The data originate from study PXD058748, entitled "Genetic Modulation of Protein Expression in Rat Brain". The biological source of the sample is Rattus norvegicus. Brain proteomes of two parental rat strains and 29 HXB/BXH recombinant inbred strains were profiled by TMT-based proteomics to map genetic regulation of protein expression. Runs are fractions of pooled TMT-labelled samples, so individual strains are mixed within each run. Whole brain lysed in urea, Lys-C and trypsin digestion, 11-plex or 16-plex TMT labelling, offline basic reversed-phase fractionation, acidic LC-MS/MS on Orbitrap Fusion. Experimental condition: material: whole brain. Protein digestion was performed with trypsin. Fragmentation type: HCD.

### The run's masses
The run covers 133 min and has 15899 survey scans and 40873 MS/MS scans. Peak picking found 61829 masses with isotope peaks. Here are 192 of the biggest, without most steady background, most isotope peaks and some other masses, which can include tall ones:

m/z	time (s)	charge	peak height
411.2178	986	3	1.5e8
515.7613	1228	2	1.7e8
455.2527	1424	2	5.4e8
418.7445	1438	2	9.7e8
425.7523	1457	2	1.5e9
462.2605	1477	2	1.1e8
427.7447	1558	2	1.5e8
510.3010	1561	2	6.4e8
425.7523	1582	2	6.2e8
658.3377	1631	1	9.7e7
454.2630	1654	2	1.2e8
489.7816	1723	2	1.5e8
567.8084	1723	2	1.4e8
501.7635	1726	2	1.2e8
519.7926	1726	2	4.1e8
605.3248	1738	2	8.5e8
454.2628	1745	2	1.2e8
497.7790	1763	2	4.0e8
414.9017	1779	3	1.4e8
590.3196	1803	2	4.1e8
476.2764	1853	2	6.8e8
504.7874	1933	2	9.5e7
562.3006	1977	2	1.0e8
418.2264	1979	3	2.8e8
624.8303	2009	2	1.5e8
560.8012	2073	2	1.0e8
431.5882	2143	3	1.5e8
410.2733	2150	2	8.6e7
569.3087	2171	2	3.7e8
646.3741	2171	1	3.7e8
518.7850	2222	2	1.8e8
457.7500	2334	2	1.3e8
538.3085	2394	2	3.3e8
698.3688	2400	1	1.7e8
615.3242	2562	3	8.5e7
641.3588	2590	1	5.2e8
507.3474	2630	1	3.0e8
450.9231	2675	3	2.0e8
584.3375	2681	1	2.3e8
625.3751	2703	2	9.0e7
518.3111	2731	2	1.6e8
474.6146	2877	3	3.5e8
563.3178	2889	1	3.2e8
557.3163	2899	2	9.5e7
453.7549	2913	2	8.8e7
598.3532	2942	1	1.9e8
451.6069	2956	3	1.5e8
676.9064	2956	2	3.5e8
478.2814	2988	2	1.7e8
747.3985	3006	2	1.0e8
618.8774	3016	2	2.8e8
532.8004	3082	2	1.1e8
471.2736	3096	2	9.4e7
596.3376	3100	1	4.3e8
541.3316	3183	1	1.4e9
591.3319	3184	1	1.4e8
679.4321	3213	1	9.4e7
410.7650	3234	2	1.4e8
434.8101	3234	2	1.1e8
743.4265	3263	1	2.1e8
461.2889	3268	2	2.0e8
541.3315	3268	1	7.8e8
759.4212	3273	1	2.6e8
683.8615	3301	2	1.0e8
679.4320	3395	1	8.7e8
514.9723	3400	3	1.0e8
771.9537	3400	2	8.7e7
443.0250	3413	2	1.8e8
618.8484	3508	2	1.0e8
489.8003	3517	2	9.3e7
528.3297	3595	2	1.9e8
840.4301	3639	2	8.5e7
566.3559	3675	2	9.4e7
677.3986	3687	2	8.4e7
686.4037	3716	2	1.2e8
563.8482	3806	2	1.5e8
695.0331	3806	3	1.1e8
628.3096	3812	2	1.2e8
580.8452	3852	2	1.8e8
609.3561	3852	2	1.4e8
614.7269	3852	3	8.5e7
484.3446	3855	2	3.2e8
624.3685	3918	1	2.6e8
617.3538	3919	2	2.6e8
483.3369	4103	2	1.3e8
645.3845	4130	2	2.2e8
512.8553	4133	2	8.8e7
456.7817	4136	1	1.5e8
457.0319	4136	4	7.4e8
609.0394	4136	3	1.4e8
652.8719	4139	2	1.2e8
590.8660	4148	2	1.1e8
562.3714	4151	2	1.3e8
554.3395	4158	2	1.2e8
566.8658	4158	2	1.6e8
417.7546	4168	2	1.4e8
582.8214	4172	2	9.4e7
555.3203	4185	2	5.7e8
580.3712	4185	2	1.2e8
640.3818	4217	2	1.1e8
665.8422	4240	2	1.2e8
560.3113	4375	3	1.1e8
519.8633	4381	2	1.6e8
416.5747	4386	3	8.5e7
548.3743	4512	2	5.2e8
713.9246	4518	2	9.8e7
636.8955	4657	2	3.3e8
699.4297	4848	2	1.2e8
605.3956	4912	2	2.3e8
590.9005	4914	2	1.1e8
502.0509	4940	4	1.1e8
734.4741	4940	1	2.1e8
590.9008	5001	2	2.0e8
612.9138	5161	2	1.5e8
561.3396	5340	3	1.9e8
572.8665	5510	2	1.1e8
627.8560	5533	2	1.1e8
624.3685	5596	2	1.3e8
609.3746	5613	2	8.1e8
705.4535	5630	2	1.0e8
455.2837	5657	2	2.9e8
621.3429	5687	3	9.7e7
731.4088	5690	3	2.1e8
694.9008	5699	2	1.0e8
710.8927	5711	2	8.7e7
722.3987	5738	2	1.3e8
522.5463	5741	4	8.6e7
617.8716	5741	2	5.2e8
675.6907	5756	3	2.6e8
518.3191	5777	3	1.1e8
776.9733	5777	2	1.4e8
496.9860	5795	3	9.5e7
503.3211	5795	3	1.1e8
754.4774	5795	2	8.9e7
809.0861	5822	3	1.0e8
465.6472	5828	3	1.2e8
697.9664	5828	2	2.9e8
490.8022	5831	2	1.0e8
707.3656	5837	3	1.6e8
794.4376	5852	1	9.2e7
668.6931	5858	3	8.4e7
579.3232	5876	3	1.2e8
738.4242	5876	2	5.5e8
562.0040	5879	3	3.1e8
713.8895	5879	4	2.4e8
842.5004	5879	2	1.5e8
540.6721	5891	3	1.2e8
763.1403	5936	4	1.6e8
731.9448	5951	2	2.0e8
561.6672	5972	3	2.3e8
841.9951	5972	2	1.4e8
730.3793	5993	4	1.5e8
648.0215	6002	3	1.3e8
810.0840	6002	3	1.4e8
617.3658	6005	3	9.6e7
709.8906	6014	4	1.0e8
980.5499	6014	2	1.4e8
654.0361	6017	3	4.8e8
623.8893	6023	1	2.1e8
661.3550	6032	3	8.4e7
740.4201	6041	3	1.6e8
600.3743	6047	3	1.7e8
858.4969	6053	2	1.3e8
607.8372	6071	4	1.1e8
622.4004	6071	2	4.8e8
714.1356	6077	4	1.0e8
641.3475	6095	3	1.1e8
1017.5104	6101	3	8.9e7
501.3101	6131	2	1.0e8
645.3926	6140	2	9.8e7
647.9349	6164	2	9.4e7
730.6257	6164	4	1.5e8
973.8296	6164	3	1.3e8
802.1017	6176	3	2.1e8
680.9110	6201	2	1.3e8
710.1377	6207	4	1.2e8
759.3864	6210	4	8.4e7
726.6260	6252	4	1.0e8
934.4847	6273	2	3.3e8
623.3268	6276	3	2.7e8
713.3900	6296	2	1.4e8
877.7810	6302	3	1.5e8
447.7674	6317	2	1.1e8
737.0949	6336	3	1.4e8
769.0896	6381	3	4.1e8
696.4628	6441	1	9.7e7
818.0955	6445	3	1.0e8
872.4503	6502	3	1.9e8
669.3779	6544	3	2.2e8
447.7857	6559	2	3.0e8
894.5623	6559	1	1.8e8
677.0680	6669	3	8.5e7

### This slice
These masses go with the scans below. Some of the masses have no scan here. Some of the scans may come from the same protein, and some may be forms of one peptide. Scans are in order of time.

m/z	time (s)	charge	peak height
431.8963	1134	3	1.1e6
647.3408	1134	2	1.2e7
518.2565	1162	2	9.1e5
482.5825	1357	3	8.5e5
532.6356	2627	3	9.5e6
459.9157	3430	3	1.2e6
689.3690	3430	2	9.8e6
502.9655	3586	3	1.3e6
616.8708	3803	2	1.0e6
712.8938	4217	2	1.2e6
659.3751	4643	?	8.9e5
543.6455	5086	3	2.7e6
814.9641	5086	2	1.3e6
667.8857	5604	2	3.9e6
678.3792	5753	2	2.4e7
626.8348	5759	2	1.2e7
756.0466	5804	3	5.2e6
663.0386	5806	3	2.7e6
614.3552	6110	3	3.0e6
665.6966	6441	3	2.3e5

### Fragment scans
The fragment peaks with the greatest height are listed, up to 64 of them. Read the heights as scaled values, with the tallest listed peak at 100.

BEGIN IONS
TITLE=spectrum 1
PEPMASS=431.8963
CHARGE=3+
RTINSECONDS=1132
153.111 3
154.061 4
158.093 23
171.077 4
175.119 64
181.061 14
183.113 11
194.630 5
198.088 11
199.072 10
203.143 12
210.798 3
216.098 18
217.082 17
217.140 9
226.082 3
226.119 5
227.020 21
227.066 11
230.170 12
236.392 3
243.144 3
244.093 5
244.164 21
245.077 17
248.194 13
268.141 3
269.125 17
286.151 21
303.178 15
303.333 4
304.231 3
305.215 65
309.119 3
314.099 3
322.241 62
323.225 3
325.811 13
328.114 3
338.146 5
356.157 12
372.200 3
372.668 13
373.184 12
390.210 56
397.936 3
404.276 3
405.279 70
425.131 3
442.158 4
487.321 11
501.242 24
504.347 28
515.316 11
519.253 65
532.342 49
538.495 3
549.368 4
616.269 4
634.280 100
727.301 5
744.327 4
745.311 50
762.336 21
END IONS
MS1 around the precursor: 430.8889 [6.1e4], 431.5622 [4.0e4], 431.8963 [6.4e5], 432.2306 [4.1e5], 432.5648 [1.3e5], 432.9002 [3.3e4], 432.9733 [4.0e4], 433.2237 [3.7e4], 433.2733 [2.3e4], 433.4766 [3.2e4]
Possible sequences:
1. (tmtpro)-QVQDESQR, probability 99%
Peak labels:
* 158.09 = y1-NH3
* 175.12 = y1
* 198.09 = int(SQ-H2O)
* 199.07 = int(ES-H2O)
* 216.10 = int(SQ)
* 217.08 = int(ES)
* 227.07 = int(DE-H2O)
* 244.09 = int(QD)
* 245.08 = int(DE)
* 286.15 = y2-NH3
* 303.18 = y2
* 305.22 = tag ion
* 372.20 = y3-H2O
* 372.67 = y6-H2O(2+)
* 373.18 = y3-NH3
* 390.21 = y3
* 405.28 = a1
* 501.24 = y4-H2O
* 504.35 = a2
* 515.32 = b2-NH3
* 519.25 = y4
* 532.34 = b2
* 616.27 = y5-H2O
* 634.28 = y5
* 744.33 = y6-H2O
* 745.31 = y6-NH3
* 762.34 = y6

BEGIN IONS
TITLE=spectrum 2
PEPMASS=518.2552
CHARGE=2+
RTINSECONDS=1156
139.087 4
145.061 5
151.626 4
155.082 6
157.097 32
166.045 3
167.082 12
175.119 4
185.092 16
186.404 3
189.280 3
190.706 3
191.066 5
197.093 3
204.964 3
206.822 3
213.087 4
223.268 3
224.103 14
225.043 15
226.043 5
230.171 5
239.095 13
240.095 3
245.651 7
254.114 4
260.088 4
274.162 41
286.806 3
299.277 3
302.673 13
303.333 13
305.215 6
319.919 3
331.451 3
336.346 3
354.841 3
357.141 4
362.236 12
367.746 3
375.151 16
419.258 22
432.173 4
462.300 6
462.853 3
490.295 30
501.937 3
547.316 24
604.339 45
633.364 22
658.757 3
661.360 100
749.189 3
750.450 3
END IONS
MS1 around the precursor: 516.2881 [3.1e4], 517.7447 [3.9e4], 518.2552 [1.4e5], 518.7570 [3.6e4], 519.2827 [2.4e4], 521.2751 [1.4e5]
Possible sequences:
1. (tmtpro)-GGAGGGPSGD, probability 99%
Peak labels:
* 145.06 = int(SG)
* 155.08 = int(GP)
* 157.10 = int(PS-CO)
* 167.08 = int(PS-H2O)
* 185.09 = int(PS)
* 191.07 = y2
* 260.09 = y3-H2O
* 305.22 = tag ion
* 357.14 = y4-H2O
* 362.24 = b1
* 375.15 = y4
* 419.26 = b2
* 432.17 = y5
* 462.30 = a3
* 490.30 = b3
* 547.32 = b4
* 604.34 = b5
* 633.36 = a6
* 661.36 = b6

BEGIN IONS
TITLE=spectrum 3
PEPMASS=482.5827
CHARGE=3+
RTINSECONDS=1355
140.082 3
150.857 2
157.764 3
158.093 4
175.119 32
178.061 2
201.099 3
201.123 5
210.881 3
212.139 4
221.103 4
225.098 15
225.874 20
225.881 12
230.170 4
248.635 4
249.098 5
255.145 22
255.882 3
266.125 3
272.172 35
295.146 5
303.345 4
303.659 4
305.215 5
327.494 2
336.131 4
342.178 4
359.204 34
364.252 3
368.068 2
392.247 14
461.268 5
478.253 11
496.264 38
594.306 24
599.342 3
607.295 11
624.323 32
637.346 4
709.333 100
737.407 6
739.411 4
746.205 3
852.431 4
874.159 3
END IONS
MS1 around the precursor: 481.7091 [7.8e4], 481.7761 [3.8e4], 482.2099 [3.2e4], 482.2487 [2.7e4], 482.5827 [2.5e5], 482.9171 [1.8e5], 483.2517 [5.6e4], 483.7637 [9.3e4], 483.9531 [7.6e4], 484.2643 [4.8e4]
Possible sequences:
1. (tmtpro)-SSDDIQHSPR, probability 99%
Peak labels:
* 158.09 = y1-NH3
* 175.12 = y1
* 225.10 = int(HS)
* 248.64 = y4(2+)
* 255.15 = y2-NH3
* 266.13 = int(QH)
* 272.17 = y2
* 303.66 = y5-H2O(2+)
* 305.22 = tag ion
* 342.18 = y3-NH3
* 359.20 = y3
* 364.25 = a1
* 392.25 = b1
* 461.27 = b2-H2O
* 478.25 = y4-H2O
* 496.26 = y4
* 594.31 = b3
* 607.30 = y5-NH3
* 624.32 = y5
* 709.33 = b4
* 737.41 = y6
* 852.43 = y7

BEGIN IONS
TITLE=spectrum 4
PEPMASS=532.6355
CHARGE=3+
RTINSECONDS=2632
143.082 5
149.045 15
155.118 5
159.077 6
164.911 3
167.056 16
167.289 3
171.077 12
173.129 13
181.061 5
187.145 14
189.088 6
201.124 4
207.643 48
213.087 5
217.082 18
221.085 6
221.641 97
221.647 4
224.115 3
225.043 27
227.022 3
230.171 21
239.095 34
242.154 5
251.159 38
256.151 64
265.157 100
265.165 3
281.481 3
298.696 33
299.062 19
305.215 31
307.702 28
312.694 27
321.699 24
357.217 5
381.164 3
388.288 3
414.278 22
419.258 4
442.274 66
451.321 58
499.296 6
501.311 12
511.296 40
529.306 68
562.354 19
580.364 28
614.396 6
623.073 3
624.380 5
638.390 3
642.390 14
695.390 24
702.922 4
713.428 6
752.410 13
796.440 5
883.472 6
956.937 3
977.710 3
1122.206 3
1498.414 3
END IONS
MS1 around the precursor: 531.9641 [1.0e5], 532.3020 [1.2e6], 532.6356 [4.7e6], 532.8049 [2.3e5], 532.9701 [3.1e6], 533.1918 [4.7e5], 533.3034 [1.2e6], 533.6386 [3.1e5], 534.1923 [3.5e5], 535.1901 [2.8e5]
Possible sequences:
1. (tmtpro)-HSLASTDEK(tmtpro), probability 99%
Peak labels:
* 159.08 = int(AS)
* 171.08 = int(ST-H2O)
* 173.13 = int(SL-CO)
* 189.09 = int(ST)
* 201.12 = int(SL)
* 217.08 = int(TD)
* 221.64 = b1(2+)
* 256.15 = b2-H2O(2+)
* 265.16 = b2(2+)
* 305.22 = tag ion
* 312.69 = b3-H2O(2+)
* 321.70 = b3(2+)
* 357.22 = b4(2+)
* 414.28 = a1
* 442.27 = b1
* 451.32 = y1
* 501.31 = a2
* 511.30 = b2-H2O
* 529.31 = b2
* 562.35 = y2-H2O
* 580.36 = y2
* 614.40 = a3
* 624.38 = b3-H2O
* 642.39 = b3
* 695.39 = y3
* 713.43 = b4
* 796.44 = y4
* 883.47 = y5

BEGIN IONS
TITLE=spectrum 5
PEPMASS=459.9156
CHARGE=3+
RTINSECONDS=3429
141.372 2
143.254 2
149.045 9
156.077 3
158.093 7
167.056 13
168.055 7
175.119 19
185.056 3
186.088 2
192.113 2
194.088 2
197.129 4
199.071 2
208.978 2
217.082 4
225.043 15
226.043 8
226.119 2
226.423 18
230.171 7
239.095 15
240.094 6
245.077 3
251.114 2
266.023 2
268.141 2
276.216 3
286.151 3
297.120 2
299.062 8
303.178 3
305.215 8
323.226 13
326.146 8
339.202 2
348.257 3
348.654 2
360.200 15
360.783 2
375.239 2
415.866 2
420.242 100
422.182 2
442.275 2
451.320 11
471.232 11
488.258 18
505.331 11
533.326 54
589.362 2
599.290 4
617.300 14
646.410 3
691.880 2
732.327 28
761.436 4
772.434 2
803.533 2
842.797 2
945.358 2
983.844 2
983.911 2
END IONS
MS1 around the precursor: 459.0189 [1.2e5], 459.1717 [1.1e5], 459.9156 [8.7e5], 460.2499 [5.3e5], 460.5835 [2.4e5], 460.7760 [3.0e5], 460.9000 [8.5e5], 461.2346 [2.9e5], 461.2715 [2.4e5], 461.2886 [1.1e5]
Possible sequences:
1. (tmtpro)-DIIDEQGQR, probability 99%
Peak labels:
* 158.09 = y1-NH3
* 175.12 = y1
* 186.09 = int(QG)
* 217.08 = int(DE-CO)
* 245.08 = int(DE)
* 286.15 = y2-NH3
* 303.18 = y2
* 305.22 = tag ion
* 360.20 = y3
* 420.24 = b1
* 471.23 = y4-NH3
* 488.26 = y4
* 505.33 = a2
* 533.33 = b2
* 599.29 = y5-H2O
* 617.30 = y5
* 646.41 = b3
* 732.33 = y6
* 761.44 = b4

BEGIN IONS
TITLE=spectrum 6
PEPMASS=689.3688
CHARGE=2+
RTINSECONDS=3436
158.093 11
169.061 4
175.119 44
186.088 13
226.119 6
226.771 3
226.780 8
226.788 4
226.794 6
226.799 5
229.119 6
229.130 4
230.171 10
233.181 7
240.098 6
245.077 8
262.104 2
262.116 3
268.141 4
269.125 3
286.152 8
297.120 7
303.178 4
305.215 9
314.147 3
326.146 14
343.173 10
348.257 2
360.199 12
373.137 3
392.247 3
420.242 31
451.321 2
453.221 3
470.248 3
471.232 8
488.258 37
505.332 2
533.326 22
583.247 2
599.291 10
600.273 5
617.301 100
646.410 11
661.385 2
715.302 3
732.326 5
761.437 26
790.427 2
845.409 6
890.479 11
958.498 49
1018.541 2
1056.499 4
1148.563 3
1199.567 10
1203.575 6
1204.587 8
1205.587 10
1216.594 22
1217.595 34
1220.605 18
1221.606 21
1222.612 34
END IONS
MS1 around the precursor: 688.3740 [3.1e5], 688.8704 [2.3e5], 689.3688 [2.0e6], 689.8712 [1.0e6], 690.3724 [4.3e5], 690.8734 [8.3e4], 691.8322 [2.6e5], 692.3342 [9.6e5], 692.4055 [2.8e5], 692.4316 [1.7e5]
Same neutral mass as scan 5, at another charge and at about the same time. The peaks in common include scan 5's b3, b4, y1, y2, y3, y4, y5 and y6.
Possible sequences:
1. (tmtpro)-DIIDEQGQR, probability 99%
Peak labels:
* 158.09 = y1-NH3
* 175.12 = y1
* 186.09 = int(QG)
* 229.12 = int(ID)
* 245.08 = int(DE)
* 286.15 = y2-NH3
* 303.18 = y2
* 305.22 = tag ion
* 314.15 = int(QGQ)
* 343.17 = y3-NH3
* 360.20 = y3
* 373.14 = int(DEQ)
* 392.25 = a1
* 420.24 = b1
* 470.25 = y4-H2O
* 471.23 = y4-NH3
* 488.26 = y4
* 505.33 = a2
* 533.33 = b2
* 599.29 = y5-H2O
* 600.27 = y5-NH3
* 617.30 = y5
* 646.41 = b3
* 715.30 = y6-NH3
* 732.33 = y6
* 761.44 = b4
* 845.41 = y7
* 890.48 = b5
* 958.50 = y8
* 1018.54 = b6

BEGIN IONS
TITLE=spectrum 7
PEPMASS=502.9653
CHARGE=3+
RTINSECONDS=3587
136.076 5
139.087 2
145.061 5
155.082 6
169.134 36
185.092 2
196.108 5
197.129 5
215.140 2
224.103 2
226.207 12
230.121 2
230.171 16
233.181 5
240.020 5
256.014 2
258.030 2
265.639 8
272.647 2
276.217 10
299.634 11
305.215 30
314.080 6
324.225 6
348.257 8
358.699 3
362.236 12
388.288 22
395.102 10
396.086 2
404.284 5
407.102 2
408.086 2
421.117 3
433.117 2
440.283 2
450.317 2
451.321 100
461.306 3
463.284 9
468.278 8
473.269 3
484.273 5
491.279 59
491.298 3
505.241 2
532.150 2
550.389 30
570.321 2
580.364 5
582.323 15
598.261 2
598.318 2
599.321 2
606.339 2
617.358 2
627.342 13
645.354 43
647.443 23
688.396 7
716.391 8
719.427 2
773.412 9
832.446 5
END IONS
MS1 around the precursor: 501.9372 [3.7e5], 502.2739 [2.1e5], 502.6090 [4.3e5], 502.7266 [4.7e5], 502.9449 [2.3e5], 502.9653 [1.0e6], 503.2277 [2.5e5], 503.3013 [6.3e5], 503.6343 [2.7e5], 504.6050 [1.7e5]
Possible sequences:
1. (tmtpro)-GEPGAGSPVK(tmtpro), probability 99%
Peak labels:
* 145.06 = int(GS)
* 155.08 = int(PG)
* 169.13 = int(PV-CO)
* 185.09 = int(SP)
* 197.13 = int(PV)
* 305.22 = tag ion
* 324.23 = y3(2+)
* 362.24 = b1
* 451.32 = y1
* 463.28 = a2
* 473.27 = b2-H2O
* 491.28 = b2
* 550.39 = y2
* 570.32 = b3-H2O
* 617.36 = a4
* 627.34 = b4-H2O
* 645.35 = b4
* 647.44 = y3
* 688.40 = a5
* 716.39 = b5
* 773.41 = b6

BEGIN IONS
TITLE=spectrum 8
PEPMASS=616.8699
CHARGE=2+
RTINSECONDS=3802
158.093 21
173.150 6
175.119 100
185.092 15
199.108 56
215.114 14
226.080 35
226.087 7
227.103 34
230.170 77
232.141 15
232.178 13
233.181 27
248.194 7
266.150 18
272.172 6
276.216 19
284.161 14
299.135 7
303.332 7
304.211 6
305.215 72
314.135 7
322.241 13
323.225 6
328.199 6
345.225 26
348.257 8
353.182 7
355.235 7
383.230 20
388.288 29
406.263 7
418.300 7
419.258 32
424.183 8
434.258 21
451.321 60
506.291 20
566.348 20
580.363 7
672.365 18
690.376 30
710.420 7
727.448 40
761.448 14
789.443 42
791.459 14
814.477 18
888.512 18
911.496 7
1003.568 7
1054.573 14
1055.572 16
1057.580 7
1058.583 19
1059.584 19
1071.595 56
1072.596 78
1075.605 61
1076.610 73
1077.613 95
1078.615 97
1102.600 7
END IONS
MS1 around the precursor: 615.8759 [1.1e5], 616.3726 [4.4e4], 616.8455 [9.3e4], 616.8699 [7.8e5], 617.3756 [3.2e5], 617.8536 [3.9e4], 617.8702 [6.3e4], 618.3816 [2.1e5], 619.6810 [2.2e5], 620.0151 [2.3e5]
Possible sequences:
1. (tmtpro)-NSPSVVIGR, probability 99%
Peak labels:
* 158.09 = y1-NH3
* 175.12 = y1
* 215.11 = y2-NH3
* 232.14 = y2
* 266.15 = int(PSV-H2O)
* 284.16 = int(PSV)
* 305.22 = tag ion
* 328.20 = y3-NH3
* 345.23 = y3
* 383.23 = int(PSVV)
* 419.26 = b1
* 506.29 = b2
* 672.37 = b4-H2O
* 690.38 = b4
* 710.42 = y7-NH3
* 727.45 = y7
* 761.45 = a5
* 789.44 = b5
* 814.48 = y8
* 888.51 = b6

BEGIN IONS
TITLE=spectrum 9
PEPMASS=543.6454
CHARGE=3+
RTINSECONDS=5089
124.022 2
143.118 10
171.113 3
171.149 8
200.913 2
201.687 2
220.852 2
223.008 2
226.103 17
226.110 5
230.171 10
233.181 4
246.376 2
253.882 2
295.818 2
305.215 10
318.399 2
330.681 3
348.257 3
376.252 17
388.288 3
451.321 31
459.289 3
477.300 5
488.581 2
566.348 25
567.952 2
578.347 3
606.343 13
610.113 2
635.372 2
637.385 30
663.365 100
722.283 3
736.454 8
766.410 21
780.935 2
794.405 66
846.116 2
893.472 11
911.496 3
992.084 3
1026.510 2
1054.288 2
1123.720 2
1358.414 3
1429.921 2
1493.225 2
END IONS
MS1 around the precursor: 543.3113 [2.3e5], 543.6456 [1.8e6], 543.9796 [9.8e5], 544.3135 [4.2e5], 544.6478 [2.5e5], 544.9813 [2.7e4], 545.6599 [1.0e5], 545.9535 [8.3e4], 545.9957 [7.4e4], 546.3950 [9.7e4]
Possible sequences:
1. (tmtpro)-ATEGMVVADK(tmtpro), probability 99%
Peak labels:
* 143.12 = int(VA-CO)
* 171.11 = int(VA)
* 305.22 = tag ion
* 348.26 = a1
* 376.25 = b1
* 451.32 = y1
* 459.29 = b2-H2O
* 477.30 = b2
* 566.35 = y2
* 578.35 = a3
* 606.34 = b3
* 635.37 = a4
* 637.39 = y3
* 663.37 = b4
* 736.45 = y4
* 766.41 = a5
* 794.41 = b5
* 893.47 = b6

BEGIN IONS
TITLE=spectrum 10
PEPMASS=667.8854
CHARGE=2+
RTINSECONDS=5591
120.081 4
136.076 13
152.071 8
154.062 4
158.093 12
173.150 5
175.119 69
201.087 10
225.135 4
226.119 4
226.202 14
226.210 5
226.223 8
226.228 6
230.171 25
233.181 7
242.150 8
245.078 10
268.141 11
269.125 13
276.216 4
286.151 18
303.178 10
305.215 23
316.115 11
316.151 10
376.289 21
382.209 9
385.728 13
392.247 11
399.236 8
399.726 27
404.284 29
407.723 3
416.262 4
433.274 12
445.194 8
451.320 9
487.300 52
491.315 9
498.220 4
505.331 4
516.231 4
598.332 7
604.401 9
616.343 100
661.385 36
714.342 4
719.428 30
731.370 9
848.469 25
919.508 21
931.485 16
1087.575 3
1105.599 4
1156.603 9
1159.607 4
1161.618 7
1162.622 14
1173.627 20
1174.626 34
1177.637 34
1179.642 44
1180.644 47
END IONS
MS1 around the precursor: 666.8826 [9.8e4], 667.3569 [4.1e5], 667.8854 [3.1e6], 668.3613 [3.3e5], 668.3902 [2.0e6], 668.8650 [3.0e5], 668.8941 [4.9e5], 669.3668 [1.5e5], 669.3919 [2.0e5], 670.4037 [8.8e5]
Possible sequences:
1. (tmtpro)-VSLDEALQR, probability 99%
Peak labels:
* 158.09 = y1-NH3
* 175.12 = y1
* 201.09 = int(EA)
* 242.15 = int(LQ)
* 245.08 = int(DE)
* 286.15 = y2-NH3
* 303.18 = y2
* 305.22 = tag ion
* 316.12 = int(DEA)
* 316.15 = int(SLD)
* 376.29 = a1
* 399.24 = y3-NH3
* 404.28 = b1
* 416.26 = y3
* 445.19 = int(SLDE)
* 487.30 = y4
* 491.32 = b2
* 598.33 = y5-H2O
* 604.40 = b3
* 616.34 = y5
* 714.34 = y6-NH3
* 719.43 = b4
* 731.37 = y6
* 848.47 = b5
* 919.51 = b6
* 931.49 = y8

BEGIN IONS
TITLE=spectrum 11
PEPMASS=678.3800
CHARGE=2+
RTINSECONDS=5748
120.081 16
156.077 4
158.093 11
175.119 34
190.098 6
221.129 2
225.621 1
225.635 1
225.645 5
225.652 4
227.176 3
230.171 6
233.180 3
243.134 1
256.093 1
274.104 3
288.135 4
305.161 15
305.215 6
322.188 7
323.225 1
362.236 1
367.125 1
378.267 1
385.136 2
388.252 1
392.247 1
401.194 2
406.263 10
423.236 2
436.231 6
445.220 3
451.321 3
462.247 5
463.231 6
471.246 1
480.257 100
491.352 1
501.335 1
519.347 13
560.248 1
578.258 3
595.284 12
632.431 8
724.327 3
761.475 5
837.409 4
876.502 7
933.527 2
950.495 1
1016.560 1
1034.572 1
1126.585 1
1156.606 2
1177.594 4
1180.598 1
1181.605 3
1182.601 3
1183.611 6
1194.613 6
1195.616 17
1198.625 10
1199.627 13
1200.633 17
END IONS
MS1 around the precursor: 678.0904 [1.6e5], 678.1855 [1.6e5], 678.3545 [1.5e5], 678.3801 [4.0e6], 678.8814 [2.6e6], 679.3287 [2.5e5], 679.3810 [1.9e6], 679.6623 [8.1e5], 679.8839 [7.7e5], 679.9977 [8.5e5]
Possible sequences:
1. (tmtpro)-TLLEDGTFR, probability 99%
Peak labels:
* 120.08 = Imm-F
* 158.09 = y1-NH3
* 175.12 = y1
* 227.18 = int(LL)
* 243.13 = int(LE)
* 256.09 = int(DGT-H2O)
* 274.10 = int(DGT)
* 305.16 = y2-NH3
* 305.22 = tag ion
* 322.19 = y2
* 378.27 = a1
* 406.26 = b1
* 423.24 = y3
* 462.25 = y4-H2O
* 463.23 = y4-NH3
* 471.25 = int(LLED)
* 480.26 = y4
* 491.35 = a2
* 501.34 = b2-H2O
* 519.35 = b2
* 578.26 = y5-NH3
* 595.28 = y5
* 632.43 = b3
* 724.33 = y6
* 761.48 = b4
* 837.41 = y7
* 876.50 = b5
* 933.53 = b6
* 950.50 = y8
* 1016.56 = b7-H2O
* 1034.57 = b7

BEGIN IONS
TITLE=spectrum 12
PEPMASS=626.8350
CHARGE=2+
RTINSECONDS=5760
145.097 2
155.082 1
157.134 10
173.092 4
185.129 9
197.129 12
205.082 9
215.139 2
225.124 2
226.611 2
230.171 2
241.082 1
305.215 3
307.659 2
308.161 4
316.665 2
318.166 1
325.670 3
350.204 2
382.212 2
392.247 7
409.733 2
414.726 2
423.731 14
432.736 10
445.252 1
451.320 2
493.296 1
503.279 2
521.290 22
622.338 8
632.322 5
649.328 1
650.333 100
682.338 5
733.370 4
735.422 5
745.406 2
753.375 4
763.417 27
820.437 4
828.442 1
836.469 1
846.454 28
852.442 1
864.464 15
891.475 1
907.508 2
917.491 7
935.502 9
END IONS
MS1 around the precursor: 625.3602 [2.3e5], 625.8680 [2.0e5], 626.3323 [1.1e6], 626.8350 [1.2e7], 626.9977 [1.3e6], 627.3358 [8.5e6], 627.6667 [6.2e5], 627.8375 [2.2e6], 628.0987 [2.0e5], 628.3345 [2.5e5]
Possible sequences:
1. (tmtpro)-SEEITALAD, probability 99%
Peak labels:
* 145.10 = int(TA-CO)
* 155.08 = int(TA-H2O)
* 157.13 = int(AL-CO)
* 173.09 = int(TA)
* 185.13 = int(AL)
* 197.13 = int(IT-H2O)
* 205.08 = y2
* 215.14 = int(IT)
* 305.22 = tag ion
* 318.17 = y3
* 392.25 = b1
* 493.30 = a2
* 503.28 = b2-H2O
* 521.29 = b2
* 622.34 = a3
* 632.32 = b3-H2O
* 650.33 = b3
* 735.42 = a4
* 745.41 = b4-H2O
* 763.42 = b4
* 836.47 = a5
* 846.45 = b5-H2O
* 864.46 = b5
* 907.51 = a6
* 917.49 = b6-H2O
* 935.50 = b6

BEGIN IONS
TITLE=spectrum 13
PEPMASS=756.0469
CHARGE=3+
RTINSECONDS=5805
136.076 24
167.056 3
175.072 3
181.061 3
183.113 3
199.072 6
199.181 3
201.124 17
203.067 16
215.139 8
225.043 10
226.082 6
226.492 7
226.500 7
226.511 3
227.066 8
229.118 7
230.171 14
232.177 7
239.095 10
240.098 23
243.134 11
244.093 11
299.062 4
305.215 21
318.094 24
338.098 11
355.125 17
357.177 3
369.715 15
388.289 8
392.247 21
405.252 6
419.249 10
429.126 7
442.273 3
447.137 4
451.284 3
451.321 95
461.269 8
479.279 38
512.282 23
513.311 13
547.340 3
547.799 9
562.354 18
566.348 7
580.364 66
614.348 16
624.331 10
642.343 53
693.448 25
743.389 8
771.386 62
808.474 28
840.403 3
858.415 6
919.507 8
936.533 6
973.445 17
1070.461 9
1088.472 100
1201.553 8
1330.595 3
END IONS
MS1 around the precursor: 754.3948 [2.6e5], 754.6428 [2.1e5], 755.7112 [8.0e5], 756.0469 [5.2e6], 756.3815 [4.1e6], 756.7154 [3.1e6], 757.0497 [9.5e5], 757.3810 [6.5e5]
Possible sequences:
1. (tmtpro)-SSYESDDLEQDLEK(tmtpro), probability 99%
Peak labels:
* 136.08 = Imm-Y
* 175.07 = int(SD-CO)
* 201.12 = int(DL-CO)
* 203.07 = int(SD)
* 215.14 = int(LE-CO)
* 229.12 = int(DL)
* 243.13 = int(LE)
* 244.09 = int(QD)
* 305.22 = tag ion
* 318.09 = int(SDD)
* 357.18 = int(QDL)
* 392.25 = b1
* 447.14 = int(ESDD)
* 451.28 = a2
* 451.32 = y1
* 461.27 = b2-H2O
* 479.28 = b2
* 562.35 = y2-H2O
* 580.36 = y2
* 614.35 = a3
* 624.33 = b3-H2O
* 642.34 = b3
* 693.45 = y3
* 743.39 = a4
* 771.39 = b4
* 808.47 = y4
* 840.40 = b5-H2O
* 858.42 = b5
* 919.51 = y5-NH3
* 936.53 = y5
* 973.45 = b6
* 1070.46 = b7-H2O
* 1088.47 = b7
* 1201.55 = b8
* 1330.60 = b9

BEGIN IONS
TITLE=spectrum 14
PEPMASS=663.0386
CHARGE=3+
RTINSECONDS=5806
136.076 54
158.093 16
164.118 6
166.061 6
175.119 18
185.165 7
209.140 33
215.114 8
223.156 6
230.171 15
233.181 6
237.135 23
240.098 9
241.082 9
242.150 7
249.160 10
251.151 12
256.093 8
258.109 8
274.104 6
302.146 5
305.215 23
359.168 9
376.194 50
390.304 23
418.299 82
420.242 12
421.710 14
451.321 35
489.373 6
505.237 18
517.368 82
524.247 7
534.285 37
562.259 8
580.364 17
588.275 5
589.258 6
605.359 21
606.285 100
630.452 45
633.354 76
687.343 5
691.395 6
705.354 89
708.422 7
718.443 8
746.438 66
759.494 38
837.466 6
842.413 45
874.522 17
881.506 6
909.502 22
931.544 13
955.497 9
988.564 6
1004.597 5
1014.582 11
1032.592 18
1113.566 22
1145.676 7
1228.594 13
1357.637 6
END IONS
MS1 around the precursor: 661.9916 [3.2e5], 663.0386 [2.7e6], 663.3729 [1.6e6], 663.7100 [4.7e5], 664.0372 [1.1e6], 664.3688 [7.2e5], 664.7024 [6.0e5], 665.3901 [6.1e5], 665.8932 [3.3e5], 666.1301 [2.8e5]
Possible sequences:
1. (tmtpro)-DNVLYLQEQEK(tmtpro), probability 99%
Peak labels:
* 136.08 = Imm-Y
* 305.22 = tag ion
* 420.24 = b1
* 451.32 = y1
* 534.29 = b2
* 580.36 = y2
* 605.36 = a3
* 633.35 = b3
* 691.40 = y3-NH3
* 708.42 = y3
* 718.44 = a4
* 746.44 = b4
* 837.47 = y4
* 881.51 = a5
* 909.50 = b5

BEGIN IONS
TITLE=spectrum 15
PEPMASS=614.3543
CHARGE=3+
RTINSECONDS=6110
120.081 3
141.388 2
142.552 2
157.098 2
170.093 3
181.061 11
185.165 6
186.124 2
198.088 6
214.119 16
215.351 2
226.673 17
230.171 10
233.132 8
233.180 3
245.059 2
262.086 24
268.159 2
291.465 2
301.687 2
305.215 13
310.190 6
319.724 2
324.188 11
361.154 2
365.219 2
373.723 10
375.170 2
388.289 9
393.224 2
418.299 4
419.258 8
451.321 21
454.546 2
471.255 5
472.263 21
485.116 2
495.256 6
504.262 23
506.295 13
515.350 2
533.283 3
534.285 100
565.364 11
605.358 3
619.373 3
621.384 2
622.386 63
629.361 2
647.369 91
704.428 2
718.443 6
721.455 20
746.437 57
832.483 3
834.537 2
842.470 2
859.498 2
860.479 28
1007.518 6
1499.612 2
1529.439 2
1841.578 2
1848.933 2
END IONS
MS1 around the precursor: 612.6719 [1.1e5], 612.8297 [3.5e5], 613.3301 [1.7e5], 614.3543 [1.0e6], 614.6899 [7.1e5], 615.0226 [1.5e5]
Possible sequences:
1. (tmtpro)-NDIVNM(ox)LVGNK(tmtpro), probability 99%
Peak labels:
* 157.10 = int(VG)
* 186.12 = int(VN-CO)
* 214.12 = int(VN)
* 262.09 = int(NM(ox))
* 305.22 = tag ion
* 361.15 = int(VNM(ox))
* 375.17 = int(NM(ox)L)
* 419.26 = b1
* 451.32 = y1
* 506.30 = a2
* 534.29 = b2
* 565.36 = y2
* 605.36 = y3-NH3
* 619.37 = a3
* 622.39 = y3
* 629.36 = b3-H2O
* 647.37 = b3
* 704.43 = y4-NH3
* 718.44 = a4
* 721.46 = y4
* 746.44 = b4
* 832.48 = a5
* 834.54 = y5
* 842.47 = b5-H2O
* 860.48 = b5
* 1007.52 = b6

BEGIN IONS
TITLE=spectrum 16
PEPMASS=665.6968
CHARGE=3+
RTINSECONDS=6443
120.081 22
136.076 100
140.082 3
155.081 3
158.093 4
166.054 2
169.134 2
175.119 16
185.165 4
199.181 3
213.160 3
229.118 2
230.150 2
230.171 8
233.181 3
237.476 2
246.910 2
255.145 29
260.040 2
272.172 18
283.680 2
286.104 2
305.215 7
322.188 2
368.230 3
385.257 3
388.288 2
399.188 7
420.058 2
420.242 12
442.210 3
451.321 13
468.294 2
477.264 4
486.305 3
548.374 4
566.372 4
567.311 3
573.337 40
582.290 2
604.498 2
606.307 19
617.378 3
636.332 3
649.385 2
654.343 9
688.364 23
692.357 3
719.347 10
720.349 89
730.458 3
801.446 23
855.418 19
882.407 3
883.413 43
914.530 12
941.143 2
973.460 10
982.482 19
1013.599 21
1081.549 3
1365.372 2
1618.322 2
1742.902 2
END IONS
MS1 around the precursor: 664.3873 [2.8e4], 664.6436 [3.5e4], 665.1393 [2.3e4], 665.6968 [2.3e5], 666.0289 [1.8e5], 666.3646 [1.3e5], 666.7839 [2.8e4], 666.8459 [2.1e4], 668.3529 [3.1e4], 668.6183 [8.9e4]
Possible sequences:
1. (tmtpro)-DGENYVVLLDSTLPR, probability 99%
Peak labels:
* 136.08 = Imm-Y
* 158.09 = y1-NH3
* 175.12 = y1
* 185.17 = int(VL-CO)
* 213.16 = int(VL)
* 229.12 = int(LD)
* 255.15 = y2-NH3
* 272.17 = y2
* 305.22 = tag ion
* 368.23 = y3-NH3
* 385.26 = y3
* 420.24 = b1
* 468.29 = y4-H2O
* 477.26 = b2
* 486.31 = y4
* 573.34 = y5
* 606.31 = b3
* 688.36 = y6
* 692.36 = a4
* 720.35 = b4
* 801.45 = y7
* 855.42 = a5
* 883.41 = b5
* 914.53 = y8
* 982.48 = b6
* 1013.60 = y9
* 1081.55 = b7

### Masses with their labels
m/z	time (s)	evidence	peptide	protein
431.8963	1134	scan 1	(tmtpro)-QVQDESQR	Plec
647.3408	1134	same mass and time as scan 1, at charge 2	(tmtpro)-QVQDESQR	Plec
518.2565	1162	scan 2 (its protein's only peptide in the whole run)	(tmtpro)-GGAGGGPSGD	Nrgn (rests on one peptide)
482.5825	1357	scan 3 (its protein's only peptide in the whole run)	(tmtpro)-SSDDIQHSPR	Tenm1 (rests on one peptide)
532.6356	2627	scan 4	(tmtpro)-HSLASTDEK(tmtpro)	Lrp1
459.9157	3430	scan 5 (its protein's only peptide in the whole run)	(tmtpro)-DIIDEQGQR	Ryr2 (rests on one peptide)
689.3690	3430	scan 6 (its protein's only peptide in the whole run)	(tmtpro)-DIIDEQGQR	Ryr2 (rests on one peptide)
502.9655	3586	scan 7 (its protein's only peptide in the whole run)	(tmtpro)-GEPGAGSPVK(tmtpro)	Oplah (rests on one peptide)
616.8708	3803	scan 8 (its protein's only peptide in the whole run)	(tmtpro)-NSPSVVIGR	Lipt1 (rests on one peptide)
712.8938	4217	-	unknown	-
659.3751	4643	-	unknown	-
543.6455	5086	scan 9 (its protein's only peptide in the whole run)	(tmtpro)-ATEGMVVADK(tmtpro)	Psmb7 (rests on one peptide)
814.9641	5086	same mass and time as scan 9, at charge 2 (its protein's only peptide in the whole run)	(tmtpro)-ATEGMVVADK(tmtpro)	Psmb7 (rests on one peptide)
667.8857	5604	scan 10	(tmtpro)-VSLDEALQR	Plec
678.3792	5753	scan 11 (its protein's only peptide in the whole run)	(tmtpro)-TLLEDGTFR	Nmral1 (rests on one peptide)
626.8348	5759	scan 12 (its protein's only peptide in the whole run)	(tmtpro)-SEEITALAD	Ampd3 (rests on one peptide)
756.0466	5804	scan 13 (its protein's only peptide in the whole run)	(tmtpro)-SSYESDDLEQDLEK(tmtpro)	Ace (rests on one peptide)
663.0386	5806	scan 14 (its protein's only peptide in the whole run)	(tmtpro)-DNVLYLQEQEK(tmtpro)	Usp35 (rests on one peptide)
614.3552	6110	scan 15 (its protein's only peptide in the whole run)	(tmtpro)-NDIVNM(ox)LVGNK(tmtpro)	Rab18 (rests on one peptide)
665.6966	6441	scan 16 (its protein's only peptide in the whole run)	(tmtpro)-DGENYVVLLDSTLPR	Nomo1 (rests on one peptide)

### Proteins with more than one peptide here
- Scans 1 and 10: 2 peptides of Plectin (Plec, P30427). These scans cover residues 1642-1649 and 4546-4554 of its 4687 residues.